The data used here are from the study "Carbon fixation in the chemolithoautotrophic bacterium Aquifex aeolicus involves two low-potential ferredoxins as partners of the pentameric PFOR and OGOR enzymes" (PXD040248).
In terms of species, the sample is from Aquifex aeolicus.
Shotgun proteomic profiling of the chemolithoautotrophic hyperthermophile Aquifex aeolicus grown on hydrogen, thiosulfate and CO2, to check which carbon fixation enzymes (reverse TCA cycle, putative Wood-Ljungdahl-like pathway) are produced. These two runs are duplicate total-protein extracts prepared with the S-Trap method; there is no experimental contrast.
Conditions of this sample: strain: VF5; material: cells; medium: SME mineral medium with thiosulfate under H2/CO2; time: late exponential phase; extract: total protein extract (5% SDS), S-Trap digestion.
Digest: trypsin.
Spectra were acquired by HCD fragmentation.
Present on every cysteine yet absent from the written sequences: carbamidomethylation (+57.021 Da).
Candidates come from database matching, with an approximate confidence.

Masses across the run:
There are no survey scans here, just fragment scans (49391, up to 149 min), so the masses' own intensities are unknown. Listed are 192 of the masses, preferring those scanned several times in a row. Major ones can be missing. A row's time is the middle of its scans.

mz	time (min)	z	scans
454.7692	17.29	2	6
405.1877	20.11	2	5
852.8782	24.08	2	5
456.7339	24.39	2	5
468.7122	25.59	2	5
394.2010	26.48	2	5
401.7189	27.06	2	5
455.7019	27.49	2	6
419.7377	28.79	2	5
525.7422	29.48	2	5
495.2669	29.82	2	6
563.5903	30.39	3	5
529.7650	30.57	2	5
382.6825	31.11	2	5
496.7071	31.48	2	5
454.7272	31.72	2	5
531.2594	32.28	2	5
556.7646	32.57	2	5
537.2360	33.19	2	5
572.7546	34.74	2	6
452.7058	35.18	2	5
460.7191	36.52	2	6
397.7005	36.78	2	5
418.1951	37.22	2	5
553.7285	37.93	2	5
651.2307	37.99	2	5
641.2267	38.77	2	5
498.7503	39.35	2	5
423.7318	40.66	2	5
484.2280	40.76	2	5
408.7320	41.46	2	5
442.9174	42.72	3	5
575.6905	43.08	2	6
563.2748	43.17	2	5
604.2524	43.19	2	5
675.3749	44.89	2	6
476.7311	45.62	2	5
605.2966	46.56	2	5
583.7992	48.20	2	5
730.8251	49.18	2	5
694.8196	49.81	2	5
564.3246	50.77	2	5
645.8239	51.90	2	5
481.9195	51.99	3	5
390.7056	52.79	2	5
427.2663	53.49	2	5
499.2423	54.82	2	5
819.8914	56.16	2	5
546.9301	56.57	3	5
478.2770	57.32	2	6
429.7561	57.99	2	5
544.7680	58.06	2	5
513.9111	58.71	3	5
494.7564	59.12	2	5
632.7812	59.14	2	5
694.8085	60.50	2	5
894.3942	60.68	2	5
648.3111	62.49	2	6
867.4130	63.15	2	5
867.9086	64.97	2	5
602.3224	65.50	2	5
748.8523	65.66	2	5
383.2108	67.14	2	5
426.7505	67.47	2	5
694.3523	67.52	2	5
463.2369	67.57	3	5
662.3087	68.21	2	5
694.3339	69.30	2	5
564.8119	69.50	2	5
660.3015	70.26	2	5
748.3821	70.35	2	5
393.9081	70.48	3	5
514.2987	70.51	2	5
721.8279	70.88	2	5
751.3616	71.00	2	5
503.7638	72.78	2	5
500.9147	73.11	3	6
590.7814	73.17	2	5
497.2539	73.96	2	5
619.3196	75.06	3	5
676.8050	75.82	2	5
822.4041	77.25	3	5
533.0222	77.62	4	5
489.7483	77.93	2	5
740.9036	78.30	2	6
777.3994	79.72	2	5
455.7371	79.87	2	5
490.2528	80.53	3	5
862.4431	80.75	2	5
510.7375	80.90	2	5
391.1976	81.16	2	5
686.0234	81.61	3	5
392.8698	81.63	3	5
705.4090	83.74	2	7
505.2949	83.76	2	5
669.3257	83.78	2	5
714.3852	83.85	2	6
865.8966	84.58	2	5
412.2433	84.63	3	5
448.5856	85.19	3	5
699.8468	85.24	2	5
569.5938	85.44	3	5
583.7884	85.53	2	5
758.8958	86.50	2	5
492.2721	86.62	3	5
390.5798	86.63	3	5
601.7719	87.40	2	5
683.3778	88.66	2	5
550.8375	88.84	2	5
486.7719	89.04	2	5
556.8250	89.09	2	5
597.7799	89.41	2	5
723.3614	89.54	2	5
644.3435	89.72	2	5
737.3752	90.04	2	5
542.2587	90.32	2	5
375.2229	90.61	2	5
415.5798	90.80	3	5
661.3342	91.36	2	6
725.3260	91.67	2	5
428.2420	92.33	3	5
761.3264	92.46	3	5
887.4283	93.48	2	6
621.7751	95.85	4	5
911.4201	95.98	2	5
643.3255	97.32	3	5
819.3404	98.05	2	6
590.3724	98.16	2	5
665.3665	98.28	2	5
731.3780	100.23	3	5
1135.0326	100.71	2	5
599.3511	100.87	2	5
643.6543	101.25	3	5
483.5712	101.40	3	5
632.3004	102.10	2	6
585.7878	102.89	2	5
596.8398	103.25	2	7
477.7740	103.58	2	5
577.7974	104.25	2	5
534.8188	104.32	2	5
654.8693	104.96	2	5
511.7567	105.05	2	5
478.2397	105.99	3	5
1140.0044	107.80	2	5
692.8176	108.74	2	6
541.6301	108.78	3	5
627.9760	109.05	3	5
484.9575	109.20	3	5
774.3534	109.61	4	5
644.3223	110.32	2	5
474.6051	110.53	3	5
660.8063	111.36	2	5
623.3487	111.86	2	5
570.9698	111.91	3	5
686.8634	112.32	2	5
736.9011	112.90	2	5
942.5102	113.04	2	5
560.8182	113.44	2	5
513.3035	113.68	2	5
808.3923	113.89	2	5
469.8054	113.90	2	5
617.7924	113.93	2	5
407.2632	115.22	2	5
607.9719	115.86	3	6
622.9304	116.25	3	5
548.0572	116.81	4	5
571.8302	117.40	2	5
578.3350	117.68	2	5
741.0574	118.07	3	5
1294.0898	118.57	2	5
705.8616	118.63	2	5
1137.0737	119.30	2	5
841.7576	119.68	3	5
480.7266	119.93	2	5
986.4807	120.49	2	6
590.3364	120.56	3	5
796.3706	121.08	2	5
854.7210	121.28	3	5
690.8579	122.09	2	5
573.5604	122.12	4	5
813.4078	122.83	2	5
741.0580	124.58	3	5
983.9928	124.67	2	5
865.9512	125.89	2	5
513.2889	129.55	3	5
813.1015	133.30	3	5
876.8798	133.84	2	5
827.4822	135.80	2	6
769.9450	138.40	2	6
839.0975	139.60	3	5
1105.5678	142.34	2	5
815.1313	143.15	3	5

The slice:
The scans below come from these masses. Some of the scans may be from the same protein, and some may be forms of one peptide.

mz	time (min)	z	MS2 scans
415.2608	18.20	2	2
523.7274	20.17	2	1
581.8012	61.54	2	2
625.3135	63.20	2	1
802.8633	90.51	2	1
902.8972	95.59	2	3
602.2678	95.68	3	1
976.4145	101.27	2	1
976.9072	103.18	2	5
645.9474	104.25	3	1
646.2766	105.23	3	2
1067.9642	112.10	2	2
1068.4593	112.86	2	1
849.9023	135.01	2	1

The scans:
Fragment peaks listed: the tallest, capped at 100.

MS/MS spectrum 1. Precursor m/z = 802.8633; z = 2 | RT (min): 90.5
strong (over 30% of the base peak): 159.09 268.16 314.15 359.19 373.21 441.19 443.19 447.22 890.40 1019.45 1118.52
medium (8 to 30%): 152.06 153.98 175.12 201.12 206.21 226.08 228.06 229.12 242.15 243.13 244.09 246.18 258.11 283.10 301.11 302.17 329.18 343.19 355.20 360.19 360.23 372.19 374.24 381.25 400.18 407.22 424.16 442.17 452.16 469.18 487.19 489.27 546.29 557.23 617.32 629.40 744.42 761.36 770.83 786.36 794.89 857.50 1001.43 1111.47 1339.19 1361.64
Best hit: ENGWVEEEEEQVK (90%)
From: Ferredoxin oxidoreductase gamma subunit (forG2, O67231)
Peak labels: 159.09: imm W; 226.08: b2-H2O; 244.09: b2; 246.18: y2; 283.10: b3-H2O; 301.11: b3; 372.19: y6-H2O(2+); 374.24: y3; 469.18: b4-H2O; 487.19: b4; 761.36: y6; 890.40: y7; 1001.43: y8-H2O; 1019.45: y8; 1118.52: y9; 1361.64: y11

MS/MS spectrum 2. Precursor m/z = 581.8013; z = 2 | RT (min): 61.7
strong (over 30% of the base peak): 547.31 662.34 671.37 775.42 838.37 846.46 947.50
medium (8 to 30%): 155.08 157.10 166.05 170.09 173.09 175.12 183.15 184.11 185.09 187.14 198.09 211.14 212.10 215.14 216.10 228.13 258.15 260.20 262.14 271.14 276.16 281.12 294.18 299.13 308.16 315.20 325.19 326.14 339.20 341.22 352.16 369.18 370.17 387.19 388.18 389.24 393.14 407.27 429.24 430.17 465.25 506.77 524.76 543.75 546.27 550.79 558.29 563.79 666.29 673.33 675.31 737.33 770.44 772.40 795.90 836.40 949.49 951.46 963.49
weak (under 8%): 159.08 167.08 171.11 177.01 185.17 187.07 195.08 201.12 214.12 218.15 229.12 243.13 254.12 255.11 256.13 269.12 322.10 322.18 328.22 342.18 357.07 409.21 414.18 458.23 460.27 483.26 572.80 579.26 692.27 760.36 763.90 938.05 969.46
Best hit: GGTTALDSAIEK (99%)
From: Ferredoxin oxidoreductase gamma subunit (forG2, O67231)
Peak labels: 198.09: b3-H2O; 216.10: b3; 258.15: y2-H2O; 276.16: y2; 299.13: b4-H2O; 370.17: b5-H2O; 387.19: int. ALDS; 388.18: b5; 389.24: y3; 460.27: y4; 465.25: y9-H2O(2+); 483.26: b6-H2O; 547.31: y5; 572.80: prec-H2O(2+); 662.34: y6; 775.42: y7; 846.46: y8; 947.50: y9

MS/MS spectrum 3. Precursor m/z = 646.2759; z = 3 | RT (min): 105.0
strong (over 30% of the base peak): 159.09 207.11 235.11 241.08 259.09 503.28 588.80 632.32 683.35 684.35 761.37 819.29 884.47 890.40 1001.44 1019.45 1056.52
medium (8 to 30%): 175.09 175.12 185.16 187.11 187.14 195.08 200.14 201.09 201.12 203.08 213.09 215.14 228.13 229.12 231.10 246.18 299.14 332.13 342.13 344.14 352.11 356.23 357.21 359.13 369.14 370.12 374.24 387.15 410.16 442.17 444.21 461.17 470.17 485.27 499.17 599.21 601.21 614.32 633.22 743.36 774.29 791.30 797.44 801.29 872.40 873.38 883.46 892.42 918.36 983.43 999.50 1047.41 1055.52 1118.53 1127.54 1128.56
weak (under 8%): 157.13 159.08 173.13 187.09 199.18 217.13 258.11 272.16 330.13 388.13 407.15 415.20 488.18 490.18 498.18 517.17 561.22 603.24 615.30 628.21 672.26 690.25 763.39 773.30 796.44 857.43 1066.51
Against scan 1, this peptide measures about 332.09 Da heavier. Shared peaks include scan 1's y2, y3, y6, y7 and y8. Shifted by that mass: scan 1's b3 to 633.22 (b6 here), b4 to 819.29 (b7 here).
Best hit: MAEEN[+0.9840]GWVEEEEEQVK (95%)
From: Ferredoxin oxidoreductase gamma subunit (forG2, O67231)
Peak labels: 159.09: imm W; 175.09: a2; 203.08: b2; 246.18: y2; 330.13: int. AEE; 332.13: b3; 356.23: y3-H2O; 357.21: y3-NH3; 359.13: int. N[+0.9840]GW; 369.14: int. EEQ-H2O; 370.12: int. EEE-H2O; 374.24: y3; 387.15: int. EEQ; 388.13: int. EEE; 415.20: int. WVE; 461.17: b4; 485.27: y4-H2O; 488.18: int. EN[+0.9840]GW; 503.28: y4; 614.32: y5-H2O; 615.30: y5-NH3; 632.32: y5; 633.22: b6; 743.36: y6-H2O; 761.37: y6; 791.30: a7; 801.29: b7-H2O; 819.29: b7; 872.40: y7-H2O; 873.38: y7-NH3; 890.40: y7; 918.36: b8; 1001.44: y8-H2O; 1019.45: y8; 1047.41: b9

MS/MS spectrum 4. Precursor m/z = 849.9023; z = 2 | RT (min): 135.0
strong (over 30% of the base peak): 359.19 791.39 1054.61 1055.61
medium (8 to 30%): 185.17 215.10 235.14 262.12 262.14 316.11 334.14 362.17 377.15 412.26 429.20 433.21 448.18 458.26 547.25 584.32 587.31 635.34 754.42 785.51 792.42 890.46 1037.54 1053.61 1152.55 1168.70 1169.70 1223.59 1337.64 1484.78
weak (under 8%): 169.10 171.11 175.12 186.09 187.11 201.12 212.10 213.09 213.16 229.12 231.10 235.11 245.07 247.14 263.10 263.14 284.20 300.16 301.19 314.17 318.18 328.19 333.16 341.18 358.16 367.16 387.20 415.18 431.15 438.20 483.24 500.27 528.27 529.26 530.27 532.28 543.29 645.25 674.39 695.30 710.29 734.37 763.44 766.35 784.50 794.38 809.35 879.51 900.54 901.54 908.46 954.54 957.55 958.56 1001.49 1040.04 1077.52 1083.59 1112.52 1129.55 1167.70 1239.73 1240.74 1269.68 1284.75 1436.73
Best hit: VDFNADFVGFEVPDK (99%)
From: Hypoxanthine-guanine phosphoribosyltransferase (hpt, O66821)
Peak labels: 187.11: a2; 215.10: b2; 262.14: y2; 333.16: int. FNA; 334.14: int. ADF; 341.18: y3-H2O; 359.19: y3; 362.17: b3; 377.15: int. DFN; 387.20: y7-H2O(2+); 433.21: int. ADFV; 448.18: int. DFNA; 458.26: y4; 547.25: b5; 587.31: y5; 645.25: b6-NH3; 734.37: y6; 791.39: y7; 809.35: b7; 890.46: y8; 1037.54: y9; 1152.55: y10; 1223.59: y11; 1337.64: y12

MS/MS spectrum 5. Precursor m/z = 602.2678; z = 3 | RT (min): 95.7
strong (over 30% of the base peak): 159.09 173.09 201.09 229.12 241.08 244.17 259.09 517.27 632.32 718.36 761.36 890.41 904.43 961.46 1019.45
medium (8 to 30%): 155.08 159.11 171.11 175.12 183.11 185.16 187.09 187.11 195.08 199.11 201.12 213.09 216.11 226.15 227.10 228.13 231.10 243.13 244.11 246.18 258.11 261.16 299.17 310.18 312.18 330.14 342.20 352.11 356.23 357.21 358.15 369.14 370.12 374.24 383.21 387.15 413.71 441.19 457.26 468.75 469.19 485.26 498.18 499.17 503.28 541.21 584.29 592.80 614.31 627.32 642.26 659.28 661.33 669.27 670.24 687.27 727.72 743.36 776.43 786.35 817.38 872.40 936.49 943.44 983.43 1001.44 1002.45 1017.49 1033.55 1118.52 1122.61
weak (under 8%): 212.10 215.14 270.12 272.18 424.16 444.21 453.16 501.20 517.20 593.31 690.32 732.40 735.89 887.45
Compared with scan 1, the neutral mass is about 200.07 Da heavier. The peaks in common include that scan's y2, y3, y6, y7, y8 and y9. Shifted by that mass: scan 1's b3 to 501.20 (b5 here), b4 to 687.27 (b6 here).
Best hit: AEENGWVEEEEEQVK (98%)
From: Ferredoxin oxidoreductase gamma subunit (forG2, O67231)
Peak labels: 159.09: imm W; 173.09: a2; 201.09: b2; 246.18: y2; 356.23: y3-H2O; 357.21: y3-NH3; 358.15: int. NGW; 369.14: int. EEQ-H2O; 374.24: y3; 387.15: int. EEQ; 501.20: b5; 503.28: y4; 614.31: y5-H2O; 632.32: y5; 659.28: a6; 669.27: b6-H2O; 670.24: b6-NH3; 687.27: b6; 743.36: y6-H2O; 761.36: y6; 786.35: b7; 872.40: y7-H2O; 890.41: y7; 1001.44: y8-H2O; 1019.45: y8; 1118.52: y9

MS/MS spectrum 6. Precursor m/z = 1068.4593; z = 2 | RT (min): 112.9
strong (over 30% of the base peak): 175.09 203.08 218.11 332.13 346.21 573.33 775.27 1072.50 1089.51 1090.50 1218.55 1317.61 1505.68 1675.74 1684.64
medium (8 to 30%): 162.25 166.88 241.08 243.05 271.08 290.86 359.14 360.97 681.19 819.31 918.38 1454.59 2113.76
Against scan 3, this peptide measures about 199.10 Da heavier. Shared peaks include that scan's b2, b3 and b7. Moved by the same mass: that scan's y3 to 573.33 (y5 here), y7 to 1089.51 (y9 here), y8 to 1218.55 (y10 here).
Best hit: MAEEN[+0.9840]GWVEEEEEQVKAQ (95%)
From: Ferredoxin oxidoreductase gamma subunit (forG2, O67231)
Peak labels: 175.09: a2; 203.08: b2; 218.11: y2; 332.13: b3; 346.21: y3; 359.14: int. N[+0.9840]GW; 573.33: y5; 819.31: b7; 1089.51: y9; 1218.55: y10; 1317.61: y11; 1675.74: y14

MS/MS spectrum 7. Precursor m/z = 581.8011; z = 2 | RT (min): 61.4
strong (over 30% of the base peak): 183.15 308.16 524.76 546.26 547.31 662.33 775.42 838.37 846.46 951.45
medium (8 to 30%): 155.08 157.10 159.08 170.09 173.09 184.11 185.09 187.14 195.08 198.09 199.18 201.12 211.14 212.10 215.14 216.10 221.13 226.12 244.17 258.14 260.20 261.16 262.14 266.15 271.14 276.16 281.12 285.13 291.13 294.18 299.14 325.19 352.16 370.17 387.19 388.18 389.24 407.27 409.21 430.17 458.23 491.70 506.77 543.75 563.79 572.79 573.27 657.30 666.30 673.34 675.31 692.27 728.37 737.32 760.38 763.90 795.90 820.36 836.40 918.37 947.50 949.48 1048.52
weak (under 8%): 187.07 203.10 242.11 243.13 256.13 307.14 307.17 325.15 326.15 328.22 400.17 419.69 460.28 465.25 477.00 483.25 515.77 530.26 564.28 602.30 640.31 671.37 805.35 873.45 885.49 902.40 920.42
Same precursor as scan 2 and at about the same time. The peaks in common include that scan's y2, y3, y4, y5, y6, y7, y8 and y9.
Best hit: GGTTALDSAIEK (99%)
From: Ferredoxin oxidoreductase gamma subunit (forG2, O67231)
Peak labels: 198.09: b3-H2O; 216.10: b3; 258.14: y2-H2O; 276.16: y2; 299.14: b4-H2O; 370.17: b5-H2O; 387.19: int. ALDS; 388.18: b5; 389.24: y3; 460.28: y4; 465.25: y9-H2O(2+); 483.25: b6-H2O; 515.77: y10-H2O(2+); 547.31: y5; 572.79: prec-H2O(2+); 662.33: y6; 775.42: y7; 846.46: y8; 947.50: y9

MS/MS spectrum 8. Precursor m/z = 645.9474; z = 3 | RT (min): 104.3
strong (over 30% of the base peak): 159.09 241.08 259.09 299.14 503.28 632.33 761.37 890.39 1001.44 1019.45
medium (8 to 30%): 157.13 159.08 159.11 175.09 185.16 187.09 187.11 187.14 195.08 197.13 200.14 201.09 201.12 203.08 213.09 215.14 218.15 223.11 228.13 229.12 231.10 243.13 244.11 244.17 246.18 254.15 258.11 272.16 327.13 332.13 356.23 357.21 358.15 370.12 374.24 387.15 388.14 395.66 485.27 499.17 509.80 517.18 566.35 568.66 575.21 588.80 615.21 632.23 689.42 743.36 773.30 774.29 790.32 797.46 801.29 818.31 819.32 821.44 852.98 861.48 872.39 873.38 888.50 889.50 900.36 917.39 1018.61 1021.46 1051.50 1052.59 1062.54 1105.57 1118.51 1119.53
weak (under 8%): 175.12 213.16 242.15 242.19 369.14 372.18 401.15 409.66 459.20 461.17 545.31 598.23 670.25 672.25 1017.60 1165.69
Compared with scan 3, the neutral mass is about 0.99 Da lighter. Shared peaks include scan 3's b3, b4, y2, y3, y4, y5, y6 and y8. Moved by the same mass: scan 3's b6 to 632.23, b7 to 818.31, b8 to 917.39.
Best hit: MAEENGWVEEEEEQVK (99%)
From: Ferredoxin oxidoreductase gamma subunit (forG2, O67231)
Peak labels: 159.09: imm W; 175.09: a2; 200.14: int. QV-CO; 201.09: int. AE; 201.12: int. VE-CO; 203.08: b2; 228.13: int. QV; 229.12: int. VE; 231.10: int. EE-CO; 241.08: int. EE-H2O; 244.11: int. GW; 246.18: y2; 258.11: int. EQ; 259.09: int. EE; 332.13: b3; 356.23: y3-H2O; 357.21: y3-NH3; 358.15: int. NGW; 369.14: int. EEQ-H2O; 370.12: int. EEE-H2O; 372.18: y6-H2O(2+); 374.24: y3; 387.15: int. EEQ; 388.14: int. EEE; 461.17: b4; 485.27: y4-H2O; 503.28: y4; 575.21: b5; 615.21: b6-NH3; 632.23: b6; 632.33: y5; 743.36: y6-H2O; 761.37: y6; 790.32: a7; 801.29: b7-NH3; 818.31: b7; 872.39: y7-H2O; 873.38: y7-NH3; 900.36: b8-NH3; 917.39: b8; 1001.44: y8-H2O; 1019.45: y8; 1118.51: y9

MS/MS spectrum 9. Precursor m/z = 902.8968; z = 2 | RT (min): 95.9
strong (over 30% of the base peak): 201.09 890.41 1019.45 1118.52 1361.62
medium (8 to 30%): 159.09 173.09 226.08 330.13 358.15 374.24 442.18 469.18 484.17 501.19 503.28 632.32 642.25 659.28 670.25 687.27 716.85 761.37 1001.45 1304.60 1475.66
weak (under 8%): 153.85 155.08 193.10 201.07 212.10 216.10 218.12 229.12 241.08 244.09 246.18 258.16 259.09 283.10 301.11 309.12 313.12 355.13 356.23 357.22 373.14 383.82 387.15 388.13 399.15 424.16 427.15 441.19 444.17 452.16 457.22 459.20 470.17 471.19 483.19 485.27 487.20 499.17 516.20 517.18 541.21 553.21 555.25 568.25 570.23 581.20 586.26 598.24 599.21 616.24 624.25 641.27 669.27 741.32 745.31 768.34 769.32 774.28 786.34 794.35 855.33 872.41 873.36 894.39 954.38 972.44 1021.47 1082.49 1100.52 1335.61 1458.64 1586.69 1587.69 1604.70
The same neutral mass as scan 5, at another charge and at about the same time. The peaks in common include that scan's y2, y3, y4, y5, y6, y7, y8 and y9.
Best hit: AEENGWVEEEEEQVK (99%)
From: Ferredoxin oxidoreductase gamma subunit (forG2, O67231)
Peak labels: 159.09: imm W; 173.09: a2; 201.09: b2; 216.10: int. EN-CO; 226.08: int. EN-H2O; 229.12: int. VE; 241.08: int. EE-H2O; 244.09: int. EN; 246.18: y2; 259.09: int. EE; 283.10: int. ENG-H2O; 301.11: int. ENG; 330.13: b3; 355.13: int. EEN-H2O; 356.23: y3-H2O; 357.22: y3-NH3; 358.15: int. NGW; 373.14: int. EEN; 374.24: y3; 387.15: int. EEQ; 388.13: int. EEE; 427.15: b4-NH3; 444.17: b4; 483.19: b5-H2O; 484.17: b5-NH3; 485.27: y4-H2O; 487.20: int. ENGW; 501.19: b5; 503.28: y4; 516.20: int. EEEQ; 632.32: y5; 659.28: a6; 669.27: b6-H2O; 670.25: b6-NH3; 687.27: b6; 761.37: y6; 768.34: b7-H2O; 769.32: b7-NH3; 786.34: b7; 794.35: y13-NH3(2+); 872.41: y7-H2O; 890.41: y7; 894.39: prec-NH3(2+); 1001.45: y8-H2O; 1019.45: y8; 1100.52: y9-H2O; 1118.52: y9; 1304.60: y10; 1361.62: y11; 1458.64: y12-NH3; 1475.66: y12; 1586.69: y13-H2O; 1587.69: y13-NH3; 1604.70: y13

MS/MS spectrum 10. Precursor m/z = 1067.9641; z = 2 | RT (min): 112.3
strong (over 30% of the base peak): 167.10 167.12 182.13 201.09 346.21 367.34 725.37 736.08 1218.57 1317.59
Relative to scan 6, this peptide measures about 0.99 Da lighter. Recurring here: that scan's y3, y10 and y11.
Best hit: MAEENGWVEEEEEQVKAQ (60%); alternatively anything else (40%)
From: Ferredoxin oxidoreductase gamma subunit (forG2, O67231), if the peptide is right
Peak labels: 201.09: y2-NH3; 346.21: y3; 1218.57: y10; 1317.59: y11

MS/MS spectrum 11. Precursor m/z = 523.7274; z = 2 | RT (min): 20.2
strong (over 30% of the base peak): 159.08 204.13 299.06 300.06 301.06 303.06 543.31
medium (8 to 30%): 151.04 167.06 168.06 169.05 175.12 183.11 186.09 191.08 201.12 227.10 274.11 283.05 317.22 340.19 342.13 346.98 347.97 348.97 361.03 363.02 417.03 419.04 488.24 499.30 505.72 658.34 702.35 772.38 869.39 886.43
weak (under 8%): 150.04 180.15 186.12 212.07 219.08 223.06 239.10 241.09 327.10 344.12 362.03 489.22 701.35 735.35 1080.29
Best hit: unassigned

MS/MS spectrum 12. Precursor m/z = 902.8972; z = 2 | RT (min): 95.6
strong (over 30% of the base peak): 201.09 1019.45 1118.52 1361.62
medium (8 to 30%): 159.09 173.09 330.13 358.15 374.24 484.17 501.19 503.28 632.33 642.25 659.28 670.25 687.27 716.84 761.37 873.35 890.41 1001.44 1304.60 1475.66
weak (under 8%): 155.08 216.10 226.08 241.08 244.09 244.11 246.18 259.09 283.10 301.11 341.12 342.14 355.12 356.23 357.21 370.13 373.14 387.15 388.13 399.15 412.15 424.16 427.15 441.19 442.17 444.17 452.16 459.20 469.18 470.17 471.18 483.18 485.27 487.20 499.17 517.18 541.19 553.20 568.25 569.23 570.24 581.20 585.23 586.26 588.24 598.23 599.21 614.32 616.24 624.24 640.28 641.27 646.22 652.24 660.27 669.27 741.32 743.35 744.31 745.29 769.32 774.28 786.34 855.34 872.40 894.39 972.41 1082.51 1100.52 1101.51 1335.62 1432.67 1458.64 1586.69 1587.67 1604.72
The same precursor as scan 9 and at about the same time. The peaks in common include that scan's y6, y7, y8, y9, y10, y11, y12 and y13.
Best hit: AEENGWVEEEEEQVK (99%)
From: Ferredoxin oxidoreductase gamma subunit (forG2, O67231)
Peak labels: 159.09: imm W; 173.09: a2; 201.09: b2; 216.10: int. EN-CO; 226.08: int. EN-H2O; 241.08: int. EE-H2O; 244.09: int. EN; 246.18: y2; 259.09: int. EE; 283.10: int. ENG-H2O; 301.11: int. ENG; 330.13: b3; 355.12: int. EEN-H2O; 356.23: y3-H2O; 357.21: y3-NH3; 358.15: int. NGW; 370.13: int. EEE-H2O; 373.14: int. EEN; 374.24: y3; 387.15: int. EEQ; 388.13: int. EEE; 427.15: b4-NH3; 444.17: b4; 483.18: b5-H2O; 484.17: b5-NH3; 485.27: y4-H2O; 501.19: b5; 503.28: y4; 517.18: int. EEEE; 614.32: y5-H2O; 632.33: y5; 659.28: a6; 669.27: b6-H2O; 670.25: b6-NH3; 687.27: b6; 743.35: y6-H2O; 761.37: y6; 769.32: b7-NH3; 786.34: b7; 872.40: y7-H2O; 890.41: y7; 894.39: prec-NH3(2+); 1001.44: y8-H2O; 1019.45: y8; 1100.52: y9-H2O; 1118.52: y9; 1304.60: y10; 1361.62: y11; 1458.64: y12-NH3; 1475.66: y12; 1586.69: y13-H2O; 1587.67: y13-NH3; 1604.72: y13

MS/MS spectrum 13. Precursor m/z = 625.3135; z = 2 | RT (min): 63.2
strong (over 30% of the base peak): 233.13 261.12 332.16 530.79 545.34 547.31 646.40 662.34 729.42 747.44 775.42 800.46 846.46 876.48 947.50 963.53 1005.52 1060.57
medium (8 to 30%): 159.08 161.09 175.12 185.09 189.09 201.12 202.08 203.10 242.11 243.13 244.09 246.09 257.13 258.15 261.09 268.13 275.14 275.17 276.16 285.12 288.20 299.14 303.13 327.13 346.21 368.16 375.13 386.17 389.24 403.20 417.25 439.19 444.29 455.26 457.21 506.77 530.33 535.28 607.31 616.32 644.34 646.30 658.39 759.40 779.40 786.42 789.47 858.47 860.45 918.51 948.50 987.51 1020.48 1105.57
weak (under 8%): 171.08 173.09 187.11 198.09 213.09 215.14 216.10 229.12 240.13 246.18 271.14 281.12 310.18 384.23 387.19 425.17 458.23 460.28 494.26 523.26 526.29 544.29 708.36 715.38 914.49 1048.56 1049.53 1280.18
Relative to scan 2, this peptide measures about 87.02 Da heavier. Shared peaks include scan 2's y2, y3, y4, y5, y6, y7, y8 and y9. Moved by the same mass: scan 2's b3 to 303.13 (b4 here).
Best hit: SGGTTALDSAIEK (90%)
From: Ferredoxin oxidoreductase gamma subunit (forG2, O67231)
Peak labels: 198.09: int. GGT-H2O; 202.08: b3; 216.10: int. GGT; 258.15: y2-H2O; 275.14: a4; 276.16: y2; 285.12: b4-H2O; 303.13: b4; 386.17: b5-H2O; 387.19: int. ALDS; 389.24: y3; 457.21: b6-H2O; 460.28: y4; 544.29: y11-H2O(2+); 547.31: y5; 616.32: prec-H2O(2+); 662.34: y6; 775.42: y7; 846.46: y8; 947.50: y9; 1048.56: y10; 1105.57: y11

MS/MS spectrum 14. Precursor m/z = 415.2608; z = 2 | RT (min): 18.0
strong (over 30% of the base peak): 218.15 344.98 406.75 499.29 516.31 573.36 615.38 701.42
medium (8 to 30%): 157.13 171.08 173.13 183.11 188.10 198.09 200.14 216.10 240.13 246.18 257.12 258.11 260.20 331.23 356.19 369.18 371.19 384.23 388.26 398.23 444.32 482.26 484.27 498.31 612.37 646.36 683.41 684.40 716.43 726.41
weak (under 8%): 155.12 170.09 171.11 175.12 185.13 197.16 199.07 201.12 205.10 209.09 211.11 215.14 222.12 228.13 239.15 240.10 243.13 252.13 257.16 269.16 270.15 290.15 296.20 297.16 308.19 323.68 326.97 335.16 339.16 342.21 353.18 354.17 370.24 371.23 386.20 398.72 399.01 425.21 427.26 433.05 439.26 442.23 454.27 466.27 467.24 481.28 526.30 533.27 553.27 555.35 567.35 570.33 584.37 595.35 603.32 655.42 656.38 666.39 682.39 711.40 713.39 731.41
Best hit: KQELLAK (99%)
From: Ferredoxin oxidoreductase gamma subunit (forG2, O67231)
Peak labels: 200.14: y2-H2O; 201.12: y2-NH3; 218.15: y2; 239.15: b2-H2O; 240.13: b2-NH3; 257.16: b2; 331.23: y3; 342.21: b6(2+); 353.18: int. QEL-H2O; 369.18: b3-NH3; 371.19: int. QEL; 386.20: b3; 406.75: prec-NH3(2+); 427.26: int. ELLA; 444.32: y4; 481.28: b4-H2O; 482.26: b4-NH3; 484.27: int. QELL; 499.29: b4; 555.35: y5-H2O; 573.36: y5; 584.37: a5; 595.35: b5-NH3; 612.37: b5; 666.39: b6-NH3; 683.41: b6; 684.40: y6-NH3; 701.42: y6

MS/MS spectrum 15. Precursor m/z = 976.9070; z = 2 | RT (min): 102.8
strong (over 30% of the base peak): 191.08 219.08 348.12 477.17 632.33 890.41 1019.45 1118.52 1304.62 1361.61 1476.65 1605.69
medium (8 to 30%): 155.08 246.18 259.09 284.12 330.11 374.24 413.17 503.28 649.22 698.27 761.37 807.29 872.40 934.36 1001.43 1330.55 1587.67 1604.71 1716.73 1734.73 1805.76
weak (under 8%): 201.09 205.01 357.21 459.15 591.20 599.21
Compared with scan 3, the neutral mass is about 15.99 Da heavier. Recurring here: that scan's y2, y3, y4, y5, y6, y7 and y8. Moved by the same mass: that scan's b2 to 219.08, b3 to 348.12, b4 to 477.17, b6 to 649.22, b8 to 934.36.
Best hit: M[+15.9949]AEEN[+0.9840]GWVEEEEEQVK (99%)
From: Ferredoxin oxidoreductase gamma subunit (forG2, O67231)
Peak labels: 155.08: b2-CH4SO; 191.08: a2; 201.09: int. AE; 219.08: b2; 246.18: y2; 259.09: int. EE; 284.12: b3-CH4SO; 330.11: b3-H2O; 348.12: b3; 357.21: y3-NH3; 374.24: y3; 413.17: b4-CH4SO; 459.15: b4-H2O; 477.17: b4; 503.28: y4; 632.33: y5; 649.22: b6; 761.37: y6; 872.40: y7-H2O; 890.41: y7; 934.36: b8; 1001.43: y8-H2O; 1019.45: y8; 1118.52: y9; 1361.61: y11; 1476.65: y12; 1587.67: y13-H2O; 1605.69: y13; 1716.73: y14-H2O; 1734.73: y14; 1805.76: y15

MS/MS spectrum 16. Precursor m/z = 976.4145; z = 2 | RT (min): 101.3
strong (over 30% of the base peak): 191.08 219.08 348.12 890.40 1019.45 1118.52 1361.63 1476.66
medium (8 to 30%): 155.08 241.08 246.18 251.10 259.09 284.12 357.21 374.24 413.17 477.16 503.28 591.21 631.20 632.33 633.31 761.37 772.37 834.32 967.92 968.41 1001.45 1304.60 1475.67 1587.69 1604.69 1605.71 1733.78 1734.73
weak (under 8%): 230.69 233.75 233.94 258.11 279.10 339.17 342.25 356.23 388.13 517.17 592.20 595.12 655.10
Compared with scan 15, the neutral mass is about 0.99 Da lighter. Recurring here: scan 15's y3, y4, y5, y6, y7, y8, y9 and y11. Shifted by that mass: scan 15's y12 to 1475.67, y13 to 1604.69.
Best hit: M[+15.9949]AEENGWVEEEEEQVK (99%)
From: Ferredoxin oxidoreductase gamma subunit (forG2, O67231)
Peak labels: 155.08: b2-CH4SO; 191.08: a2; 219.08: b2; 241.08: int. EE-H2O; 246.18: y2; 258.11: int. EQ; 259.09: int. EE; 284.12: b3-CH4SO; 348.12: b3; 356.23: y3-H2O; 357.21: y3-NH3; 374.24: y3; 388.13: int. EEE; 413.17: b4-CH4SO; 477.16: b4; 503.28: y4; 591.21: b5; 631.20: b6-NH3; 632.33: y5; 761.37: y6; 834.32: b7; 890.40: y7; 1001.45: y8-H2O; 1019.45: y8; 1118.52: y9; 1304.60: y10; 1361.63: y11; 1475.67: y12; 1587.69: y13-NH3; 1604.69: y13; 1605.71: y13 iso1

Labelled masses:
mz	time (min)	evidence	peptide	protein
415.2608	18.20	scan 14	KQELLAK	forG2
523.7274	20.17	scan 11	unassigned	-
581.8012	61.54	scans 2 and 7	GGTTALDSAIEK	forG2
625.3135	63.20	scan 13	SGGTTALDSAIEK	forG2
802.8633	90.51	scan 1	ENGWVEEEEEQVK	forG2
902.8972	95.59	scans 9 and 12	AEENGWVEEEEEQVK	forG2
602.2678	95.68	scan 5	AEENGWVEEEEEQVK	forG2
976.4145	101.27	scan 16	M[+15.9949]AEENGWVEEEEEQVK	forG2
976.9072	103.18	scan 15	M[+15.9949]AEEN[+0.9840]GWVEEEEEQVK	forG2
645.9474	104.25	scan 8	MAEENGWVEEEEEQVK	forG2
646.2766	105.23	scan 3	MAEEN[+0.9840]GWVEEEEEQVK	forG2
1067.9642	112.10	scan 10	MAEENGWVEEEEEQVKAQ (uncertain)	forG2, if the peptide is right
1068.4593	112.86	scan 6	MAEEN[+0.9840]GWVEEEEEQVKAQ	forG2
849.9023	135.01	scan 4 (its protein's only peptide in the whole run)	VDFNADFVGFEVPDK	hpt (rests on one peptide)

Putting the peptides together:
- Scans 1, 2, 3, 5, 6, 7, 8, 9, 12, 13, 14, 15 and 16: 7 peptides of Ferredoxin oxidoreductase gamma subunit (forG2, O67231). These scans cover residues 179-191, 196-202 and 213-230 of its 230 residues. Scan 10 may belong here too.